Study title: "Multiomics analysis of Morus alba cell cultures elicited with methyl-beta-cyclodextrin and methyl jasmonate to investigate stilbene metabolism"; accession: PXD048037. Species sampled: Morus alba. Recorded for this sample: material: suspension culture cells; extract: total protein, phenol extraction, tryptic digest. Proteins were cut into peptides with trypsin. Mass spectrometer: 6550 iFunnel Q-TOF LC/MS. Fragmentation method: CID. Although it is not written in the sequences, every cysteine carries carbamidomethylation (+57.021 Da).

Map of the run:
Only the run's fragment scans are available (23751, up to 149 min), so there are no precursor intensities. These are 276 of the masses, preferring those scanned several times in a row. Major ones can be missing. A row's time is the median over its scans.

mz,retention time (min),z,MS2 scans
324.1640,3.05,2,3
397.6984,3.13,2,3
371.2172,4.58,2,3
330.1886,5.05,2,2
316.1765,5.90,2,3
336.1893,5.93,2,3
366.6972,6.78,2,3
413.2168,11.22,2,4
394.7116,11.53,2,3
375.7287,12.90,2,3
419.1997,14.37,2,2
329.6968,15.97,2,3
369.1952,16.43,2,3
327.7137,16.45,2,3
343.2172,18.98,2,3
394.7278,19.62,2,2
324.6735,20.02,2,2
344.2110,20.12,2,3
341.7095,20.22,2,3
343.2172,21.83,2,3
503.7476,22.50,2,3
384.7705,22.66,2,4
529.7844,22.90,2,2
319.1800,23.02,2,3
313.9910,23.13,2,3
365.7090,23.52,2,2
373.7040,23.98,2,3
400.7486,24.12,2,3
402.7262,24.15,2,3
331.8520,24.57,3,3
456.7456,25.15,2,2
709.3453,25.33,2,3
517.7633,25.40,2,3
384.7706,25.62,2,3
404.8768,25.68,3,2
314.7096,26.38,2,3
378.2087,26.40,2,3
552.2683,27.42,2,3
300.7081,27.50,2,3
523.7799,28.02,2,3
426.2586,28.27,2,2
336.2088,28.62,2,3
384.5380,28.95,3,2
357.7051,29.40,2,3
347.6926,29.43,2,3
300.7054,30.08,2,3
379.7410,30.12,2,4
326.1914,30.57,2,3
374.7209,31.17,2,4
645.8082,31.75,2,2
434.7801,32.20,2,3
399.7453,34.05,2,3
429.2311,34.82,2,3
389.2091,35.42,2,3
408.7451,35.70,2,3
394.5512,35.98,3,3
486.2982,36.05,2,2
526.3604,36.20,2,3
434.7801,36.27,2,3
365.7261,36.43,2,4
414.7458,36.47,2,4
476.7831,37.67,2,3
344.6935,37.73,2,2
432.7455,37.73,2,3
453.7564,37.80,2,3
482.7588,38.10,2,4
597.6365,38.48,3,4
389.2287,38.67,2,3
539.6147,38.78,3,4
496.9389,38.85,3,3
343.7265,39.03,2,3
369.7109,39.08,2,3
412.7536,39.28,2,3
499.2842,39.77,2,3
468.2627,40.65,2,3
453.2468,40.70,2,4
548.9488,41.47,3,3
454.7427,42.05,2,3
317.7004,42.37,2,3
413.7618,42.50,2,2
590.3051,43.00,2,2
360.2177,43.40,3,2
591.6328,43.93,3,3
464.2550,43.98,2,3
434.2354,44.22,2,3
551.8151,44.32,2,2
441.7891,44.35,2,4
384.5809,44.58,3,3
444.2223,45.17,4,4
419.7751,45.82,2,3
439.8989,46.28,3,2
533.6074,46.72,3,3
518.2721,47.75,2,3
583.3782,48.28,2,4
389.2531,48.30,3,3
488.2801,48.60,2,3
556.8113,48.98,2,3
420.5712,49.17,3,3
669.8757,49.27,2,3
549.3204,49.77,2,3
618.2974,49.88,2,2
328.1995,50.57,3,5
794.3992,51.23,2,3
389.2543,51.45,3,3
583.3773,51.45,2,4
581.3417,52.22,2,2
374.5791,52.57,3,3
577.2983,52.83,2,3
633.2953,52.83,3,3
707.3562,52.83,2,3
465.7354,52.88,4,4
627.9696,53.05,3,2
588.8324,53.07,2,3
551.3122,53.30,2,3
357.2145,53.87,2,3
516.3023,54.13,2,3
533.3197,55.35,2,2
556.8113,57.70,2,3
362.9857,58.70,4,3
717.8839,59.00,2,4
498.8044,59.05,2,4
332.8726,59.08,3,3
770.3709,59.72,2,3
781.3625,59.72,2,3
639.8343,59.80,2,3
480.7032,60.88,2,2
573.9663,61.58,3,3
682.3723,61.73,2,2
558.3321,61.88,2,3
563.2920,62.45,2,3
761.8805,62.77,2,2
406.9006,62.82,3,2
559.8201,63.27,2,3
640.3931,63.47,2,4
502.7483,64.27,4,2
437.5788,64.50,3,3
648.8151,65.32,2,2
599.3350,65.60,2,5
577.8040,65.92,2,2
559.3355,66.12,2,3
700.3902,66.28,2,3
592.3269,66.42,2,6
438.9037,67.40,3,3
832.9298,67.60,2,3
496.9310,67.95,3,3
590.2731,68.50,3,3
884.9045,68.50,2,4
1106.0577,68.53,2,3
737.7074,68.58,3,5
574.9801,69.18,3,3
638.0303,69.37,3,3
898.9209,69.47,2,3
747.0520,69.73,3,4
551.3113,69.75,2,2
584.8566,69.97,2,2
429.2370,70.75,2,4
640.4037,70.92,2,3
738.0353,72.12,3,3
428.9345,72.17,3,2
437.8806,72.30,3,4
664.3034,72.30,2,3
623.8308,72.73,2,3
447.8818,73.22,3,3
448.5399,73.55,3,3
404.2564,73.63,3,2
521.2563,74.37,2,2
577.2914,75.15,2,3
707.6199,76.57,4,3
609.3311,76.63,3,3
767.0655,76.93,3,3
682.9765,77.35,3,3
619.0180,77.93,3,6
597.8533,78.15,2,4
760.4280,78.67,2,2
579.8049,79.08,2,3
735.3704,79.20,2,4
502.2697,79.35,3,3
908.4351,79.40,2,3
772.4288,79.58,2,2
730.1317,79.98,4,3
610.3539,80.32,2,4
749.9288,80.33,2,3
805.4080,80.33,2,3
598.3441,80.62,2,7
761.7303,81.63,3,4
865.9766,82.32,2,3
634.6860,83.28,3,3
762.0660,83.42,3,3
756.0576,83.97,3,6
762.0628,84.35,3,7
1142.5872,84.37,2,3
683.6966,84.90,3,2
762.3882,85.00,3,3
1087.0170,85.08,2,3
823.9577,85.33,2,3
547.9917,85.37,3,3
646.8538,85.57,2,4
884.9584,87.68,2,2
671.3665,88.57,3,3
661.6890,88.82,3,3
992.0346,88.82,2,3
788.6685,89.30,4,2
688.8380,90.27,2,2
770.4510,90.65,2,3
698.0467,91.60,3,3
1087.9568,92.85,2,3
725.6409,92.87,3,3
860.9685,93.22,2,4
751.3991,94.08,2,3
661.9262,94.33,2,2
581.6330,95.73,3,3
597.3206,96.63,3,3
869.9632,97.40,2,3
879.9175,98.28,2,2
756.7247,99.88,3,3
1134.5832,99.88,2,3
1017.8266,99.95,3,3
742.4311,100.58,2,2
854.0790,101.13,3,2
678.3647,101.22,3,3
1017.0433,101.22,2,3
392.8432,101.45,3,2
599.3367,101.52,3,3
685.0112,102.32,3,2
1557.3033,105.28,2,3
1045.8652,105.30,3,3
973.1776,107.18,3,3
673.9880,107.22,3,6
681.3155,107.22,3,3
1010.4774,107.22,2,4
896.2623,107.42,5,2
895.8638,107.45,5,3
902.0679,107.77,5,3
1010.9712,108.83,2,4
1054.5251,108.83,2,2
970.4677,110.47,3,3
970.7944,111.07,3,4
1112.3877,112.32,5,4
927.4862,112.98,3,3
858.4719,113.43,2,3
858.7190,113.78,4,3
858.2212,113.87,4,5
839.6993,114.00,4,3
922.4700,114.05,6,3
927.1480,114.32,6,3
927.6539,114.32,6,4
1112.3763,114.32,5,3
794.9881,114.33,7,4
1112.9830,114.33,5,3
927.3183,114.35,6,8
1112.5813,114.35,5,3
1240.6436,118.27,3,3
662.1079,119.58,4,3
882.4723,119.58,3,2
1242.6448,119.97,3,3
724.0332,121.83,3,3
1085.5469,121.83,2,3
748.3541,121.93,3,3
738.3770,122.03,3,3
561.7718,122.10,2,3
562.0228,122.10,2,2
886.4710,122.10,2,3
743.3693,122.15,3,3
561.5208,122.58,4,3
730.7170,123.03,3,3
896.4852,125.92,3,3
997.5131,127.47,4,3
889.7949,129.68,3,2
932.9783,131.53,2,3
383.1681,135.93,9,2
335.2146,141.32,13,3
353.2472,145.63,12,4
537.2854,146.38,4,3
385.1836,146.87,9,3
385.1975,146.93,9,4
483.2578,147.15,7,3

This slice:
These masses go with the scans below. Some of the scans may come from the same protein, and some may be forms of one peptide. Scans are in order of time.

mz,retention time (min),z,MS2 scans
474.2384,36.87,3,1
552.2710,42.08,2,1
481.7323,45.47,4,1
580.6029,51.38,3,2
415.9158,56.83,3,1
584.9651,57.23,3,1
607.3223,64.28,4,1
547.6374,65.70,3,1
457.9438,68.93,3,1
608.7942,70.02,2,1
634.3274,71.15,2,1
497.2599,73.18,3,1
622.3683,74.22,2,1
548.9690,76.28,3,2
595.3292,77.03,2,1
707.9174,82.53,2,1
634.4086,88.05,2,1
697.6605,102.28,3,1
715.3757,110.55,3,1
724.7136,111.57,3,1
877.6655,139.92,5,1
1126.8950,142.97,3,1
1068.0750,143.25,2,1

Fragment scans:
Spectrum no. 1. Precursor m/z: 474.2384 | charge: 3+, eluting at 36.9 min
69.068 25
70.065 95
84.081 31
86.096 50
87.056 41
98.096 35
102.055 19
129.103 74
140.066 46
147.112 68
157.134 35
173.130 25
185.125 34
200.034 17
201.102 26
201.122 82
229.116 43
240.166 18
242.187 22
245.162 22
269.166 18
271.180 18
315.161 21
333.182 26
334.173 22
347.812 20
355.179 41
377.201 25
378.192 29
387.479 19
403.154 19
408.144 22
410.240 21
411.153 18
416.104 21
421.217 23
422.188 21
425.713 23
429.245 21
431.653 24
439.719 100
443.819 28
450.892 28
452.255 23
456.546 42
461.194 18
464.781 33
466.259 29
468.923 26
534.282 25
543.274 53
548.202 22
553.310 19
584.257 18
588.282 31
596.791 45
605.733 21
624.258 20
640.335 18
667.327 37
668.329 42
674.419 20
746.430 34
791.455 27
Possible identities:
1) DLKADPNDEYLK (90%)
Protein: Annexin (L484_022108, W9QYY2, Morus notabilis)
Assignments: 70.07 (P immonium) | 84.08 (K-NH3 immonium) | 86.10 (L/I immonium) | 87.06 (N immonium) | 102.06 (E immonium) | 129.10 (y1-H2O) | 147.11 (y1) | 201.12 (a2) | 229.12 (b2) | 242.19 (y2-H2O) | 334.17 (y5++) | 410.24 (b4-H2O) | 439.72 (y7++) | 534.28 (y4-H2O) | 543.27 (b5) | 588.28 (y10-NH3++) | 596.79 (y10++) | 640.34 (b6) | 667.33 (y5)

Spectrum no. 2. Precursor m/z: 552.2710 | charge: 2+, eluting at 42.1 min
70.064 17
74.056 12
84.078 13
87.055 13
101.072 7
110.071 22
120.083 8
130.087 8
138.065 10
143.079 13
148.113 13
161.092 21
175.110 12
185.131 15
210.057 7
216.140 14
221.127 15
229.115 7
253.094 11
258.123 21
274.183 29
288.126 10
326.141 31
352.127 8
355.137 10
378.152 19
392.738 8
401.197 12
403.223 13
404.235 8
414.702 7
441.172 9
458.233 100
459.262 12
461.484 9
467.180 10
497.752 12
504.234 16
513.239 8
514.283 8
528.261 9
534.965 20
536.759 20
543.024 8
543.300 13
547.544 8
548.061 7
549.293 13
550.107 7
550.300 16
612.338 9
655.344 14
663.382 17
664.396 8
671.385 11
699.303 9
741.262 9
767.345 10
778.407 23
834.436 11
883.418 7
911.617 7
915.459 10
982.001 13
Possible identities:
1) STHDLFEVR (90%)
Protein: Annexin (L484_022108, W9QYY2, Morus notabilis)
Assignments: 110.07 (H immonium) | 120.08 (F immonium) | 161.09 (a2) | 274.18 (y2) | 326.14 (b3) | 403.22 (y3) | 441.17 (b4) | 458.23 (y7++) | 513.24 (HDLF internal) | 550.30 (y4) | 663.38 (y5) | 778.41 (y6) | 915.46 (y7)

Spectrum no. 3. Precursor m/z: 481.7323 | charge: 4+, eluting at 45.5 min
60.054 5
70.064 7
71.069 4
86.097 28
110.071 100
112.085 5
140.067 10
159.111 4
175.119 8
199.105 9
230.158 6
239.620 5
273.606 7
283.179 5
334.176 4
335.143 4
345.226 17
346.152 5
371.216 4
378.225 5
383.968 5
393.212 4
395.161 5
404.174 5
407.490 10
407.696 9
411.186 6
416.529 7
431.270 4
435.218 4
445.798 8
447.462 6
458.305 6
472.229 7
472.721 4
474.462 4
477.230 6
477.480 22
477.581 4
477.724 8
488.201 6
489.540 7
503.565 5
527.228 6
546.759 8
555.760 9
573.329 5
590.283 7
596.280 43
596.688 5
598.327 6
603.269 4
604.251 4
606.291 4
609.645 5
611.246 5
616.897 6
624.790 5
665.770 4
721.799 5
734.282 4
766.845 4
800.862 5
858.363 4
Possible identities: not identified

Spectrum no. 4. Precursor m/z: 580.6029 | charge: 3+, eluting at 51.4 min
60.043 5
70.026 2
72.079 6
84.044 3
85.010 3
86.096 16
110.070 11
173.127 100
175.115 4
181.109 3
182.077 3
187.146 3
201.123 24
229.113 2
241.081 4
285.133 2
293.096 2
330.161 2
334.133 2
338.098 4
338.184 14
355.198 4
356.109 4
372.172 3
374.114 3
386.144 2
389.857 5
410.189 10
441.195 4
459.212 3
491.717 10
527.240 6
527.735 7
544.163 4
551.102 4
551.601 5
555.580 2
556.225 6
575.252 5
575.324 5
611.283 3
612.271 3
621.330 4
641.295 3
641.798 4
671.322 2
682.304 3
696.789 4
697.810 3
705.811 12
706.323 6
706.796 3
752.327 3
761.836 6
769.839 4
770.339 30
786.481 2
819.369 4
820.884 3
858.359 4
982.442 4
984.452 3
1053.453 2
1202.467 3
Possible identities:
1) SIEEDIAYHATGDYR (99%)
Protein: Annexin (L484_022108, W9QYY2, Morus notabilis)
Assignments: 60.04 (S immonium) | 84.04 (E-H2O immonium) | 86.10 (L/I immonium) | 110.07 (H immonium) | 173.13 (a2) | 201.12 (b2) | 330.16 (b3) | 338.18 (y2) | 410.19 (y7++) | 441.20 (b4-H2O) | 459.21 (b4) | 491.72 (y8++) | 527.24 (y9++) | 556.23 (b5-H2O) | 611.28 (y5) | 641.30 (y11++) | 641.80 (y11++ iso1) | 682.30 (y6) | 705.81 (y12++) | 761.84 (y13-NH3++) | 770.34 (y13++) | 819.37 (y7) | 982.44 (y8)

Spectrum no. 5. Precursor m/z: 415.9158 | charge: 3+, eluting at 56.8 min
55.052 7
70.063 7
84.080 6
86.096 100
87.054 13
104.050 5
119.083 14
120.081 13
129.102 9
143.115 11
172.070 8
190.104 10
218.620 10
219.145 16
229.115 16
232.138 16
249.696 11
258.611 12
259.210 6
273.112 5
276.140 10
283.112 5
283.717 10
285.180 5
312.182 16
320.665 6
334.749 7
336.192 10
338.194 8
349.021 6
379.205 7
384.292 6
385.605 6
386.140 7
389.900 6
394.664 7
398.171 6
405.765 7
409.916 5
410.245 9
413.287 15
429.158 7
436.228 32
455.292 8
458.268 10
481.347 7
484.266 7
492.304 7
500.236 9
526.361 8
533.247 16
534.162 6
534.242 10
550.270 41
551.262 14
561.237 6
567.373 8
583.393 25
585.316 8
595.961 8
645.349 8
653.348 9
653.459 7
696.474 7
Possible identities: unassigned

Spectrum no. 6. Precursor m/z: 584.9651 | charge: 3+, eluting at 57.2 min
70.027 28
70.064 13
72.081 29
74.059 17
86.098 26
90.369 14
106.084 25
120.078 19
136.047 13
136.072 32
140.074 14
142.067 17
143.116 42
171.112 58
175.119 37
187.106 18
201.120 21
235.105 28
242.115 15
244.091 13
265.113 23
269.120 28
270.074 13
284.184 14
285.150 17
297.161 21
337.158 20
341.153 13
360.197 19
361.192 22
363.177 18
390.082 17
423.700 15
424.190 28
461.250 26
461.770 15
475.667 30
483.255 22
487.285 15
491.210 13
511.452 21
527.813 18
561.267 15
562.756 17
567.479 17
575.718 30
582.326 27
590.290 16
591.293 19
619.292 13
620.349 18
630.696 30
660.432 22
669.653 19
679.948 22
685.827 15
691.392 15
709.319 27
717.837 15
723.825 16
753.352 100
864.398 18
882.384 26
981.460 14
Possible identities:
1) GITINTATVEYETANR (99%)
Protein: Elongation factor Tu (L484_001831, W9S434, Morus notabilis)
Assignments: 72.08 (V immonium) | 74.06 (T immonium) | 86.10 (L/I immonium) | 143.12 (a2) | 171.11 (b2) | 175.12 (y1) | 360.20 (y3) | 461.25 (y4) | 582.33 (b6-H2O) | 590.29 (y5) | 619.29 (y11-NH3++) | 753.35 (y6) | 864.40 (y7-H2O) | 882.38 (y7) | 981.46 (y8)

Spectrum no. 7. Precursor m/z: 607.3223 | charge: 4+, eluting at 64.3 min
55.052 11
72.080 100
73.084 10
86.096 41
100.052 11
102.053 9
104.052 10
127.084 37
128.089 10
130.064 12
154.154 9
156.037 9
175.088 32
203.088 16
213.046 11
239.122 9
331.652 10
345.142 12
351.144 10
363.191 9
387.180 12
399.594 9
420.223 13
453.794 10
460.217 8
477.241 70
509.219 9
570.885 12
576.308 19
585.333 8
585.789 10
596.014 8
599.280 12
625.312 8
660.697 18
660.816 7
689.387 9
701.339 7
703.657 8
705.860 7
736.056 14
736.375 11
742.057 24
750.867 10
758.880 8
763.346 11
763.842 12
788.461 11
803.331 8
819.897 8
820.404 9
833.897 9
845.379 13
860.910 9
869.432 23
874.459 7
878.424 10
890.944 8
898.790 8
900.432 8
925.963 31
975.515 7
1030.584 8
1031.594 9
Possible identities:
1) AMEDAGLKKSDIHEIVLVGGSTR (90%)
Protein: a variant or close relative of Luminal-binding protein 5 (L484_007819, W9RWI9, Morus notabilis)
Assignments: 72.08 (V immonium) | 73.08 (V immonium iso1) | 86.10 (L/I immonium) | 104.05 (M immonium) | 175.09 (a2) | 203.09 (b2) | 239.12 (y5++) | 363.19 (y3) | 420.22 (y4) | 460.22 (y5-NH3) | 477.24 (y5) | 576.31 (y6) | 660.70 (y19+++) | 689.39 (y7) | 742.06 (y21+++) | 788.46 (y8) | 819.90 (b15++) | 820.40 (b15++ iso1) | 869.43 (b16++) | 975.52 (b18++) | 1030.58 (y10) | 1031.59 (y10 iso1)

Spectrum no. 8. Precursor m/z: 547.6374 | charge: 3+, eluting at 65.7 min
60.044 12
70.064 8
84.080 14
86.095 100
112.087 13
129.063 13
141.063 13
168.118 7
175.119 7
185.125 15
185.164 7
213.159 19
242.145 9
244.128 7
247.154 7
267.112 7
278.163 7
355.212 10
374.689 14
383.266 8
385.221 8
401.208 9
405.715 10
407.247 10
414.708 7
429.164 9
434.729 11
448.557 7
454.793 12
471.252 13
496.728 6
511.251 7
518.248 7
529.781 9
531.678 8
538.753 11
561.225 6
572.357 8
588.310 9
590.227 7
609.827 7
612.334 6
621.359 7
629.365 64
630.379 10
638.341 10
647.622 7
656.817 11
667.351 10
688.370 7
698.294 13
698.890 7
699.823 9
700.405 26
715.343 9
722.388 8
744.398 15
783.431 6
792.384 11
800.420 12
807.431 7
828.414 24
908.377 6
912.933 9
Possible identities:
1) QATK[Carbamyl]DAGIIAGLNVAR (30%)
2) [Carbamyl]-QATKDAGIIAGLNVAR (5%)
Positional isomers that this scan does not fully resolve.
Protein: Luminal-binding protein 5 (L484_007819, W9RWI9, Morus notabilis), if the peptide is right
Assignments, taking the likeliest candidate: 86.10 (L/I immonium) | 112.09 (R-NH3 immonium) | 175.12 (y1) | 278.16 (y5-NH3++) | 405.72 (b8-H2O++) | 407.25 (y8++) | 414.71 (b8++) | 471.25 (b9++) | 572.36 (y5) | 612.33 (y6-NH3) | 629.37 (y6) | 698.29 (b7-NH3) | 700.41 (y7) | 715.34 (b7) | 800.42 (a8) | 828.41 (b8)

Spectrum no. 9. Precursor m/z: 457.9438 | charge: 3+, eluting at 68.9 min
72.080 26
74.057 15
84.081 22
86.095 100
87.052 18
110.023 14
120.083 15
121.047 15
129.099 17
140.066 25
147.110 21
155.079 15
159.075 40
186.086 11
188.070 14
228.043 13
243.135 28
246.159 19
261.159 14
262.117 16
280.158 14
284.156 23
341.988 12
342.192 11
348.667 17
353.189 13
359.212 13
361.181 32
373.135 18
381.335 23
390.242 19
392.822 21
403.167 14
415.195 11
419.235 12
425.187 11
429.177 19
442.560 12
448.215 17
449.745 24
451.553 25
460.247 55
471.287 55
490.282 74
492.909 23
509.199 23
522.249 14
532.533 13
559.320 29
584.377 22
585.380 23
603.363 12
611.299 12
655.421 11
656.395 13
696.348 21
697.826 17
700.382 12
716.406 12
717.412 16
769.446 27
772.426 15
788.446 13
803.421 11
Possible identities:
1) KLSAAIANILETK (98%)
Protein: Macrophage migration inhibitory factor-like protein (L484_009492, W9RBD8, Morus notabilis)
Assignments: 84.08 (K-NH3 immonium) | 86.10 (L/I immonium) | 147.11 (y1) | 359.21 (y6++) | 471.29 (b5) | 490.28 (y4) | 584.38 (b6) | 603.36 (y5) | 655.42 (b7) | 700.38 (y6-NH3) | 717.41 (y6) | 769.45 (b8) | 788.45 (y7)

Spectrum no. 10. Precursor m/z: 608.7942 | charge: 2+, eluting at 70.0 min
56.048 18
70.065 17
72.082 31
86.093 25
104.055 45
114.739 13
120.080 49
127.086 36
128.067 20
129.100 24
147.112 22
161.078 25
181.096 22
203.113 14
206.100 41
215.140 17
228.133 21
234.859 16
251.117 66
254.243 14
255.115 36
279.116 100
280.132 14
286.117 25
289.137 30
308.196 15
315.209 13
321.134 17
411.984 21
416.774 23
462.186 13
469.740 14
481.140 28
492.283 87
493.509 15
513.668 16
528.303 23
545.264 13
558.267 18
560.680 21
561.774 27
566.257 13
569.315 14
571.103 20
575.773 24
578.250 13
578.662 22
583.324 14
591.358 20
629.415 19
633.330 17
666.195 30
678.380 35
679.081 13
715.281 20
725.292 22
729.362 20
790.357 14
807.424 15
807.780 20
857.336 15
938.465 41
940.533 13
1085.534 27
Possible identities:
1) MFMESVPTFK (99%)
Protein: Ferredoxin--NADP reductase, chloroplastic (L484_026009, W9R7S9, Morus notabilis)
Assignments: 70.07 (P immonium) | 72.08 (V immonium) | 104.06 (M immonium) | 120.08 (F immonium) | 147.11 (y1) | 251.12 (a2) | 279.12 (b2) | 469.74 (y8++) | 492.28 (y4) | 591.36 (y5) | 678.38 (y6) | 725.29 (b6) | 807.42 (y7) | 938.47 (y8) | 1085.53 (y9)

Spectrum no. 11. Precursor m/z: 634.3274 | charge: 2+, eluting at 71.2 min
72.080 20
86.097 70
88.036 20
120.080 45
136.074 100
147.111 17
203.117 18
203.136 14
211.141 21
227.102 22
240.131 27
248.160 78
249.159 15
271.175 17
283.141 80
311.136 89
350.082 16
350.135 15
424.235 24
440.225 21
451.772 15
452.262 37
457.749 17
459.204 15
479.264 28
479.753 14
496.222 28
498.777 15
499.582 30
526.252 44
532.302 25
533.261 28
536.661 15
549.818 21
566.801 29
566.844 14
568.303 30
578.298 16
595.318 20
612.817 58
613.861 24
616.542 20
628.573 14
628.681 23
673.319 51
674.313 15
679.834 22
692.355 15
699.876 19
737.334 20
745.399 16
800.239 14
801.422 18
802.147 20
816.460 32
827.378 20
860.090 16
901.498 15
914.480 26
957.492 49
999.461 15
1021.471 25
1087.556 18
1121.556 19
Possible identities:
1) YFLK[Carbamyl]FYDTK (90%)
Protein: Macrophage migration inhibitory factor-like protein (L484_009492, W9RBD8, Morus notabilis)
Assignments: 86.10 (L/I immonium) | 120.08 (F immonium) | 136.07 (Y immonium) | 147.11 (y1) | 248.16 (y2) | 283.14 (a2) | 311.14 (b2) | 479.26 (y7++) | 526.25 (y4) | 578.30 (b4-NH3) | 595.32 (b4) | 673.32 (y5) | 827.38 (y6-NH3) | 957.49 (y7) | 1087.56 (y8-NH3)

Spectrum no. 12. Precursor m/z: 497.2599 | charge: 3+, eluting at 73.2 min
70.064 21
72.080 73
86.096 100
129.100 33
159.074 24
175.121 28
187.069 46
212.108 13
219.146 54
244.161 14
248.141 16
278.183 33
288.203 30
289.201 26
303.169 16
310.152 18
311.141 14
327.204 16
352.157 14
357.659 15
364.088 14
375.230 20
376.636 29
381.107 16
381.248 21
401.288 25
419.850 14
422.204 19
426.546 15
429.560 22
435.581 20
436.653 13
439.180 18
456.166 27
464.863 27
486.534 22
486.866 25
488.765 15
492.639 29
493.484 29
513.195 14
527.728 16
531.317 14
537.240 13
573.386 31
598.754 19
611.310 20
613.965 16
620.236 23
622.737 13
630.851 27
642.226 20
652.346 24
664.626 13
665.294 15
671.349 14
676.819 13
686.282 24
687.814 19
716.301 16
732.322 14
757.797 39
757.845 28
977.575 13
Possible identities:
1) ADPNDEYLK[Carbamyl]LLR (90%)
Protein: Annexin (L484_022108, W9QYY2, Morus notabilis)
Assignments: 70.06 (P immonium) | 86.10 (L/I immonium) | 159.07 (a2) | 175.12 (y1) | 187.07 (b2) | 278.18 (y4-NH3++) | 288.20 (y2) | 401.29 (y3) | 513.20 (b5) | 642.23 (b6) | 652.35 (y10++) | 732.32 (PNDEYL internal) | 977.58 (y7)

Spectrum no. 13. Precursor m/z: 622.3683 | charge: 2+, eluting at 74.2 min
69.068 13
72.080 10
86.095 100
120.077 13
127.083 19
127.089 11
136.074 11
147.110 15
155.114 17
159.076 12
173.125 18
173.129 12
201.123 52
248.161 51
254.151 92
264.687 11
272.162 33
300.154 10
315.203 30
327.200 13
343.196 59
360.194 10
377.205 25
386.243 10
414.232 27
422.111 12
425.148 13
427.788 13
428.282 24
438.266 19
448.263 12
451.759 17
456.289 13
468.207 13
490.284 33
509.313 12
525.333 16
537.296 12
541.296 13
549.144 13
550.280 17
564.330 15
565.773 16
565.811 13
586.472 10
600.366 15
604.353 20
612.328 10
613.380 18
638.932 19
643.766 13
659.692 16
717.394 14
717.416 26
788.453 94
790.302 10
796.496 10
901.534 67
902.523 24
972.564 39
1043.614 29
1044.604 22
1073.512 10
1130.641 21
Relative to scan 9, this peptide measures about 128.09 Da lighter. The peaks in common include scan 9's y1, y4, y6 and y7. Shifted by that mass: that scan's b5 to 343.20 (b4 here), b6 to 456.29 (b5 here).
Possible identities:
1) LSAAIANILETK (99%)
Protein: Macrophage migration inhibitory factor-like protein (L484_009492, W9RBD8, Morus notabilis)
Assignments: 86.10 (L/I immonium) | 147.11 (y1) | 159.08 (SA internal) | 173.13 (a2) | 201.12 (b2) | 248.16 (y2) | 254.15 (b3-H2O) | 272.16 (b3) | 315.20 (a4) | 327.20 (AAIA internal) | 343.20 (b4) | 377.21 (y3) | 438.27 (b5-H2O) | 456.29 (b5) | 490.28 (y4) | 509.31 (b6-H2O) | 717.42 (y6) | 788.45 (y7) | 901.53 (y8) | 972.56 (y9) | 1043.61 (y10) | 1130.64 (y11)

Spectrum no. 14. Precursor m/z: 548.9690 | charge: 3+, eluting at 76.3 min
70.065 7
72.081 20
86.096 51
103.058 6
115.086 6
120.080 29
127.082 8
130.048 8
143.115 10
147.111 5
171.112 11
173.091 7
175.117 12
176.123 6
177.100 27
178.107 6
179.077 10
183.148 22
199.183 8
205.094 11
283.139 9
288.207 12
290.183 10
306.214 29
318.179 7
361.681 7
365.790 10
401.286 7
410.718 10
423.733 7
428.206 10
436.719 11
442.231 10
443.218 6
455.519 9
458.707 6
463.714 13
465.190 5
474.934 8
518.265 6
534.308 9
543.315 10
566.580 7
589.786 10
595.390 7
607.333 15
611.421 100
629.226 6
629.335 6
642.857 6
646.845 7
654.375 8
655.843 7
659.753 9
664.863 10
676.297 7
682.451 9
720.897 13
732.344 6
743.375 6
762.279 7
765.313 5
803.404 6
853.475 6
Possible identities:
1) GFIAEK[Carbamyl]NCAPLILR (60%)
Protein: L-ascorbate peroxidase (APX, A0A2P1EDR3, Morus alba), if the peptide is right
Assignments: 70.07 (P immonium) | 86.10 (L/I immonium) | 120.08 (F immonium) | 175.12 (y1) | 177.10 (a2) | 205.09 (b2) | 288.21 (y2) | 290.18 (a3) | 306.21 (y5++) | 318.18 (b3) | 401.29 (y3) | 518.27 (b5) | 611.42 (y5) | 655.84 (y11-NH3++) | 682.45 (y6) | 720.90 (y12++) | 803.40 (b7)

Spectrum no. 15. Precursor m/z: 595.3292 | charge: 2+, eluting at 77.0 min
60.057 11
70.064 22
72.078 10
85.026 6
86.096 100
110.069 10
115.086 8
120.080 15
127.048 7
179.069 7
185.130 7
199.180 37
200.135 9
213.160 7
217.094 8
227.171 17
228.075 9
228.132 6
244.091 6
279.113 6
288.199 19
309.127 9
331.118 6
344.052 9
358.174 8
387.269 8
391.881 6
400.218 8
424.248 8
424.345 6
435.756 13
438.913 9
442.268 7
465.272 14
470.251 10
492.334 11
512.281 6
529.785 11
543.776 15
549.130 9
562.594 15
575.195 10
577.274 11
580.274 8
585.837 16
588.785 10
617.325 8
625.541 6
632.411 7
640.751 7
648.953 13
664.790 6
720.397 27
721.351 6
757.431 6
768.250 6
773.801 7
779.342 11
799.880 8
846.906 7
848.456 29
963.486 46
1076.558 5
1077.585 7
Possible identities:
1) LLDGAFGEVLR (99%)
Protein: Sucrose synthase (L484_019552, W9S3U8, Morus notabilis)
Assignments: 72.08 (V immonium) | 86.10 (L/I immonium) | 120.08 (F immonium) | 199.18 (a2) | 213.16 (VL internal) | 227.17 (b2) | 244.09 (DGA internal) | 288.20 (y2) | 387.27 (y3) | 470.25 (b5) | 529.79 (y10-H2O++) | 617.33 (b6) | 720.40 (y6) | 848.46 (y8) | 963.49 (y9) | 1076.56 (y10)

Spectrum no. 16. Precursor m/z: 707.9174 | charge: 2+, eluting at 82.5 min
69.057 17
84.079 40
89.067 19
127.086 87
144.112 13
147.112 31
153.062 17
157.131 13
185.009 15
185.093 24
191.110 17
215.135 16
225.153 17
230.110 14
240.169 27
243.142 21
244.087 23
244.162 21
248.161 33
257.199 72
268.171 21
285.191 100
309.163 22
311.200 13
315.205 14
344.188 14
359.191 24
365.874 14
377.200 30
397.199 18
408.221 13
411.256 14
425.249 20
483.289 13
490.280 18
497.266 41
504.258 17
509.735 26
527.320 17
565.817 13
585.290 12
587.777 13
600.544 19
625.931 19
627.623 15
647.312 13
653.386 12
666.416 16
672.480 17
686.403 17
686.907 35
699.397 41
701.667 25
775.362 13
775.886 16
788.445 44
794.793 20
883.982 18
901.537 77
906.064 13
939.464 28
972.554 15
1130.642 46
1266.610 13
Against scan 9, the neutral mass is about 43.01 Da heavier. Shared peaks include scan 9's y1, y4 and y7.
Possible identities:
1) K[Carbamyl]LSAAIANILETK (90%)
Protein: Macrophage migration inhibitory factor-like protein (L484_009492, W9RBD8, Morus notabilis)
Assignments: 84.08 (K-NH3 immonium) | 144.11 (a1) | 147.11 (y1) | 230.11 (SAA internal) | 248.16 (y2) | 257.20 (a2) | 268.17 (b2-NH3) | 285.19 (b2) | 359.19 (y3-H2O) | 377.20 (y3) | 425.25 (b4-H2O) | 490.28 (y4) | 497.27 (b5-NH3) | 565.82 (y11++) | 699.40 (prec-NH3++) | 788.45 (y7) | 901.54 (y8) | 972.55 (y9) | 1130.64 (y11)

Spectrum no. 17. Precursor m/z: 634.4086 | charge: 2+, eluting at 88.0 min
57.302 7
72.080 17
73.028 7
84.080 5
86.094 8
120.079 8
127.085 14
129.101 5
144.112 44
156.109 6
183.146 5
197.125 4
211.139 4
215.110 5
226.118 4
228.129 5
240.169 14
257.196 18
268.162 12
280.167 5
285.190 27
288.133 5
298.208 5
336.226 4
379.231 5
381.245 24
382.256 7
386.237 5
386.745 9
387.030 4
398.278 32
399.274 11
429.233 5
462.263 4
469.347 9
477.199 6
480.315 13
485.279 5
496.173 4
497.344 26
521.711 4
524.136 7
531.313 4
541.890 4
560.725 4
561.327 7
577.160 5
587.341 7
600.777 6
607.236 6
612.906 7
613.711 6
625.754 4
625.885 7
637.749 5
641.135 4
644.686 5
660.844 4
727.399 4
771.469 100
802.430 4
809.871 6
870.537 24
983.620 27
Possible identities:
1) K[Carbamyl]LLVPLVSSLR (85%)
Protein: Annexin (L484_022108, W9QYY2, Morus notabilis)
Assignments: 72.08 (V immonium) | 86.09 (L/I immonium) | 144.11 (a1) | 197.13 (VP internal) | 257.20 (a2) | 268.16 (b2-NH3) | 285.19 (b2) | 381.25 (b3-NH3) | 386.24 (y7++) | 398.28 (b3) | 462.26 (y4) | 469.35 (a4) | 480.32 (b4-NH3) | 497.34 (b4) | 561.33 (y5) | 625.89 (prec-NH3++) | 771.47 (y7) | 870.54 (y8) | 983.62 (y9)

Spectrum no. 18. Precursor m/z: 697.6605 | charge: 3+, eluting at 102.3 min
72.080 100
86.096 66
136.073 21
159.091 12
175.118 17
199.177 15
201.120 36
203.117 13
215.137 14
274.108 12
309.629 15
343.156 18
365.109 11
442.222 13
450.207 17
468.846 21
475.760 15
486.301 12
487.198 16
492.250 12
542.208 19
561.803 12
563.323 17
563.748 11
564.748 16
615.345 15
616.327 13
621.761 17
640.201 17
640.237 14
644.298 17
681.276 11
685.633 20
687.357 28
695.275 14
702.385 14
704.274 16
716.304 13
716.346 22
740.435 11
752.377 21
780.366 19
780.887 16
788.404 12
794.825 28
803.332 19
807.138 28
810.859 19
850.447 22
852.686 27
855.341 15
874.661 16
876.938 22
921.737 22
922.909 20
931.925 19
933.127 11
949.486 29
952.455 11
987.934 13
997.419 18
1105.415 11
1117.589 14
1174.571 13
Possible identities:
1) VEIESLFDGVDFSEPLTR plus a calcium ion in place of two protons (+37.947 Da), site not determined (40%)
Protein: Luminal-binding protein 5 (L484_007819, W9RWI9, Morus notabilis), if the peptide is right
Assignments: 72.08 (V immonium) | 86.10 (L/I immonium) | 175.12 (y1) | 201.12 (a2) | 486.30 (y4) | 615.35 (y5) | 810.86 (y14++) | 931.93 (y16++) | 987.93 (y17-NH3++)

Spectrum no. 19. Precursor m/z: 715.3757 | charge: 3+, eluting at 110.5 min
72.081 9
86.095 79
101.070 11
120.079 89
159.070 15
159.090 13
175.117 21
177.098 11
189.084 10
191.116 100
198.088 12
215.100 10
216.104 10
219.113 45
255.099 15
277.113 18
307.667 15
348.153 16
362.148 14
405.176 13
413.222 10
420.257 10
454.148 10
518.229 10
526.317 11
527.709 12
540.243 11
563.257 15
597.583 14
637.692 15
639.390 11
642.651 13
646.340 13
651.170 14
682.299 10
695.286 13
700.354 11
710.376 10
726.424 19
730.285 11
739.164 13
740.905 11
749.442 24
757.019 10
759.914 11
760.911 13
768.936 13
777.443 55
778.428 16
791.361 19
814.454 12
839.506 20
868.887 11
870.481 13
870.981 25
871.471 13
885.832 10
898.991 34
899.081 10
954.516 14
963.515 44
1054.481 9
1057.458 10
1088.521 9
Possible identities:
1) AFEGWGTNESLIISILTHR (99%)
Protein: Annexin (L484_022108, W9QYY2, Morus notabilis)
Assignments: 86.10 (L/I immonium) | 120.08 (F immonium) | 159.09 (W immonium) | 175.12 (y1) | 191.12 (a2) | 219.11 (b2) | 348.15 (b3) | 405.18 (b4) | 413.22 (y3) | 420.26 (y7++) | 526.32 (y4) | 639.39 (y5) | 726.42 (y6) | 768.94 (y14-NH3++) | 777.44 (y14++) | 839.51 (y7) | 870.48 (y15++) | 870.98 (y15++ iso1) | 898.99 (y16++) | 954.52 (y17-H2O++) | 963.52 (y17++)

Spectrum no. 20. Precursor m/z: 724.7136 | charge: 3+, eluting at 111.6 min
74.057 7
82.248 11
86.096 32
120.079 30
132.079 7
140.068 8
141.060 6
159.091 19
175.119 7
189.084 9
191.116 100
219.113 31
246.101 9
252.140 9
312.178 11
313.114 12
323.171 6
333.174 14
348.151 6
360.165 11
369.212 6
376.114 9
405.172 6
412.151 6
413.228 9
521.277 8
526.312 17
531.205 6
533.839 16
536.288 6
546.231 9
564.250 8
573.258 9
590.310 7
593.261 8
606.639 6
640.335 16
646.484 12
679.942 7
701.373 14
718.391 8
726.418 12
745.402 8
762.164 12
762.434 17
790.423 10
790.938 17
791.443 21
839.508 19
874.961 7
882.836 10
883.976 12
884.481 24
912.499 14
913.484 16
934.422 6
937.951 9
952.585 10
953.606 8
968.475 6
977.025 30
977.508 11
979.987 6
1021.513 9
Against scan 19, the neutral mass is about 28.01 Da heavier. Shared peaks include that scan's b2, b3, b4, y1, y3, y4, y6 and y7. Shifted by that mass, divided by the ion's charge: scan 19's y14++ to 791.44, y15++ to 884.48, y17++ to 977.51.
Possible identities:
1) AFEGWGTNES[Formyl]LIISILTHR (55%)
2) AFEGWGT[Formyl]NESLIISILTHR (30%)
Positional isomers that this scan does not fully resolve.
Protein: Annexin (L484_022108, W9QYY2, Morus notabilis)
Assignments, taking the likeliest candidate: 86.10 (L/I immonium) | 120.08 (F immonium) | 159.09 (W immonium) | 175.12 (y1) | 191.12 (a2) | 219.11 (b2) | 312.18 (y2) | 348.15 (b3) | 405.17 (b4) | 413.23 (y3) | 526.31 (y4) | 726.42 (y6) | 791.44 (y14++) | 839.51 (y7) | 884.48 (y15++) | 952.59 (y8) | 977.51 (y17++)

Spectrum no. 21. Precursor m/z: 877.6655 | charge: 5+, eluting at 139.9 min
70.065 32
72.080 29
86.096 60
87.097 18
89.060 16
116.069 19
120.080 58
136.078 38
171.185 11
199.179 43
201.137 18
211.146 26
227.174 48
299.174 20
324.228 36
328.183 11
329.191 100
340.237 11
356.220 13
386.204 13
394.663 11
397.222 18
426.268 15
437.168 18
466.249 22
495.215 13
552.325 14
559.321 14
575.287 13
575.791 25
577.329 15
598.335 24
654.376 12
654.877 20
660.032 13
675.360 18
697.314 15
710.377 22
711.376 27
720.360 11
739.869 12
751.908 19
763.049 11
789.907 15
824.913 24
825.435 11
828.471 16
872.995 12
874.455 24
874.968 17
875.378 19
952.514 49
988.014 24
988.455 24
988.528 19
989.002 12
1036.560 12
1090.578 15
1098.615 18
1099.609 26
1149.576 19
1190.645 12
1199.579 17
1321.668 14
Possible identities:
1) LLEPIKEQFPIISYADFYQLAGVVAVEVTGGPEVPFHPGR via the M+1 peak (55%)
2) LLEPIKEQFPIISYADFYQ[Deamidated]LAGVVAVEVTGGPEVPFHPGR (30%)
Either deamidation, or the instrument picked a heavier isotope.
Protein: L-ascorbate peroxidase (APX, A0A2P1EDR3, Morus alba)
Assignments, taking the likeliest candidate: 70.07 (P immonium) | 72.08 (V immonium) | 86.10 (L/I immonium) | 120.08 (F immonium) | 199.18 (a2) | 227.17 (b2) | 324.23 (PII internal) | 328.18 (VEV internal) | 329.19 (y3) | 356.22 (b3) | 386.20 (KEQ internal) | 466.25 (y4) | 575.29 (y11++) | 575.79 (y11++ iso1) | 598.34 (b10++) | 654.88 (b11++) | 710.38 (y6) | 711.38 (y6 iso1) | 739.87 (y14++) | 824.91 (y16++) | 874.46 (y17++) | 988.01 (y20++) | 1098.62 (b9) | 1099.61 (b9 iso1) | 1149.58 (y11)

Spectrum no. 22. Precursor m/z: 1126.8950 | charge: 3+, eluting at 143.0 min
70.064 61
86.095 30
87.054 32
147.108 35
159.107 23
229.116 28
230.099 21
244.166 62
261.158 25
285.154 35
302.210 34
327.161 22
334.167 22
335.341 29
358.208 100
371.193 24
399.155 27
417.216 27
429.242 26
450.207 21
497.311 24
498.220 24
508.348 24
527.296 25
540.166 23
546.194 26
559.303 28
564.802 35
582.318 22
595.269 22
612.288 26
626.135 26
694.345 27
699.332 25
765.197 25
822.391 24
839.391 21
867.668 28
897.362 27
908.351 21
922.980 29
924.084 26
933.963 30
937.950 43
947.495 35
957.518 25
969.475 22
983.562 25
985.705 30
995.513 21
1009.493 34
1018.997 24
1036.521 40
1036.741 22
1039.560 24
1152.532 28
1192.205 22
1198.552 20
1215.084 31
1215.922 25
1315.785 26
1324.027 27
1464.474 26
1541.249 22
Possible identities: none found

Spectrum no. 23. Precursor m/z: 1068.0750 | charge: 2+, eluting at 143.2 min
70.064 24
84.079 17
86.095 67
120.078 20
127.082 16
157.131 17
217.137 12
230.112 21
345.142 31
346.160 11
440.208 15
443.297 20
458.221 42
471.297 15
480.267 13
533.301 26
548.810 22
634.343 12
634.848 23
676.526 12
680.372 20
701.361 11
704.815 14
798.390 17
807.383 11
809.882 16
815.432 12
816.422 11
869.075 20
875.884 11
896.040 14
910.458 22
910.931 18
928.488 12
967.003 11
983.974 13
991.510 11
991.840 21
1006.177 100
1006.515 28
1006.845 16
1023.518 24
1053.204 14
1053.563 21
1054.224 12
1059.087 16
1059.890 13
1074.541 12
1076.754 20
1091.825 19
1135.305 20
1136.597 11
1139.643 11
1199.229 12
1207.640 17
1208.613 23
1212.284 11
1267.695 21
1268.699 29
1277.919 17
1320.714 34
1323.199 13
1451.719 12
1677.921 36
Possible identities:
1) QTDLPFLLAIEDVFSITGR (98%)
Protein: Elongation factor Tu (L484_001831, W9S434, Morus notabilis)
Assignments: 70.06 (P immonium) | 86.10 (L/I immonium) | 120.08 (F immonium) | 230.11 (b2) | 345.14 (b3) | 440.21 (b4-H2O) | 458.22 (b4) | 471.30 (LPFL internal) | 533.30 (y5) | 680.37 (y6) | 798.39 (b7-NH3) | 815.43 (b7) | 1023.52 (y9) | 1059.09 (prec-H2O++) | 1136.60 (y10) | 1207.64 (y11) | 1320.71 (y12) | 1677.92 (y15)

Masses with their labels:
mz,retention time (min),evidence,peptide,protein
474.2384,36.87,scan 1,DLKADPNDEYLK,Annexin (W9QYY2)
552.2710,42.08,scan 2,STHDLFEVR,Annexin (W9QYY2)
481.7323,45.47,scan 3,unknown,-
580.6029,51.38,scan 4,SIEEDIAYHATGDYR,Annexin (W9QYY2)
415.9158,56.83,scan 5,unknown,-
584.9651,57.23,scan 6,GITINTATVEYETANR,Elongation factor Tu (W9S434)
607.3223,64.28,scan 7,AMEDAGLKKSDIHEIVLVGGSTR,a variant or close relative of Luminal-binding protein 5 (W9RWI9)
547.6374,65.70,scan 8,QATK[Carbamyl]DAGIIAGLNVAR (only a guess),"Luminal-binding protein 5 (W9RWI9), if the peptide is right"
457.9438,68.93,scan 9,KLSAAIANILETK,Macrophage migration inhibitory factor-like protein (W9RBD8)
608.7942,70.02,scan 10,MFMESVPTFK,"Ferredoxin--NADP reductase, chloroplastic (W9R7S9)"
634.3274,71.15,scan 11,YFLK[Carbamyl]FYDTK,Macrophage migration inhibitory factor-like protein (W9RBD8)
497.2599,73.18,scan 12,ADPNDEYLK[Carbamyl]LLR,Annexin (W9QYY2)
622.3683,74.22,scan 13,LSAAIANILETK,Macrophage migration inhibitory factor-like protein (W9RBD8)
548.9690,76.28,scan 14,GFIAEK[Carbamyl]NCAPLILR (uncertain),"APX, if the peptide is right"
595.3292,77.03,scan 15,LLDGAFGEVLR,Sucrose synthase (W9S3U8)
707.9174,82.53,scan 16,K[Carbamyl]LSAAIANILETK,Macrophage migration inhibitory factor-like protein (W9RBD8)
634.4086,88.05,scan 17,K[Carbamyl]LLVPLVSSLR,Annexin (W9QYY2)
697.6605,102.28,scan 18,"VEIESLFDGVDFSEPLTR and a calcium ion in place of two protons (+37.947 Da), position not fixed by the fragments (only a guess)","Luminal-binding protein 5 (W9RWI9), if the peptide is right"
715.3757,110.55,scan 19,AFEGWGTNESLIISILTHR,Annexin (W9QYY2)
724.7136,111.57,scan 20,AFEGWGTNES[Formyl]LIISILTHR (site uncertain),Annexin (W9QYY2)
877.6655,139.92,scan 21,LLEPIKEQFPIISYADFYQLAGVVAVEVTGGPEVPFHPGR via the M+1 peak (uncertain),APX
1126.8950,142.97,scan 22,unknown,-
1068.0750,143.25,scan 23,QTDLPFLLAIEDVFSITGR,Elongation factor Tu (W9S434)

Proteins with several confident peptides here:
- Scans 1, 2, 4, 12, 17, 19 and 20: 6 peptides of Annexin (L484_022108, W9QYY2, Morus notabilis). These scans cover residues 23-41, 114-122, 132-157 and 219-233 of its 316 residues.
- Scans 6 and 23: 2 peptides of Elongation factor Tu (L484_001831, W9S434, Morus notabilis). These scans cover residues 132-147 and 288-306 of its 481 residues.
- Scans 9, 11, 13 and 16: 3 peptides of Macrophage migration inhibitory factor-like protein (L484_009492, W9RBD8, Morus notabilis). These scans cover residues 37-49 and 57-65 of its 82 residues.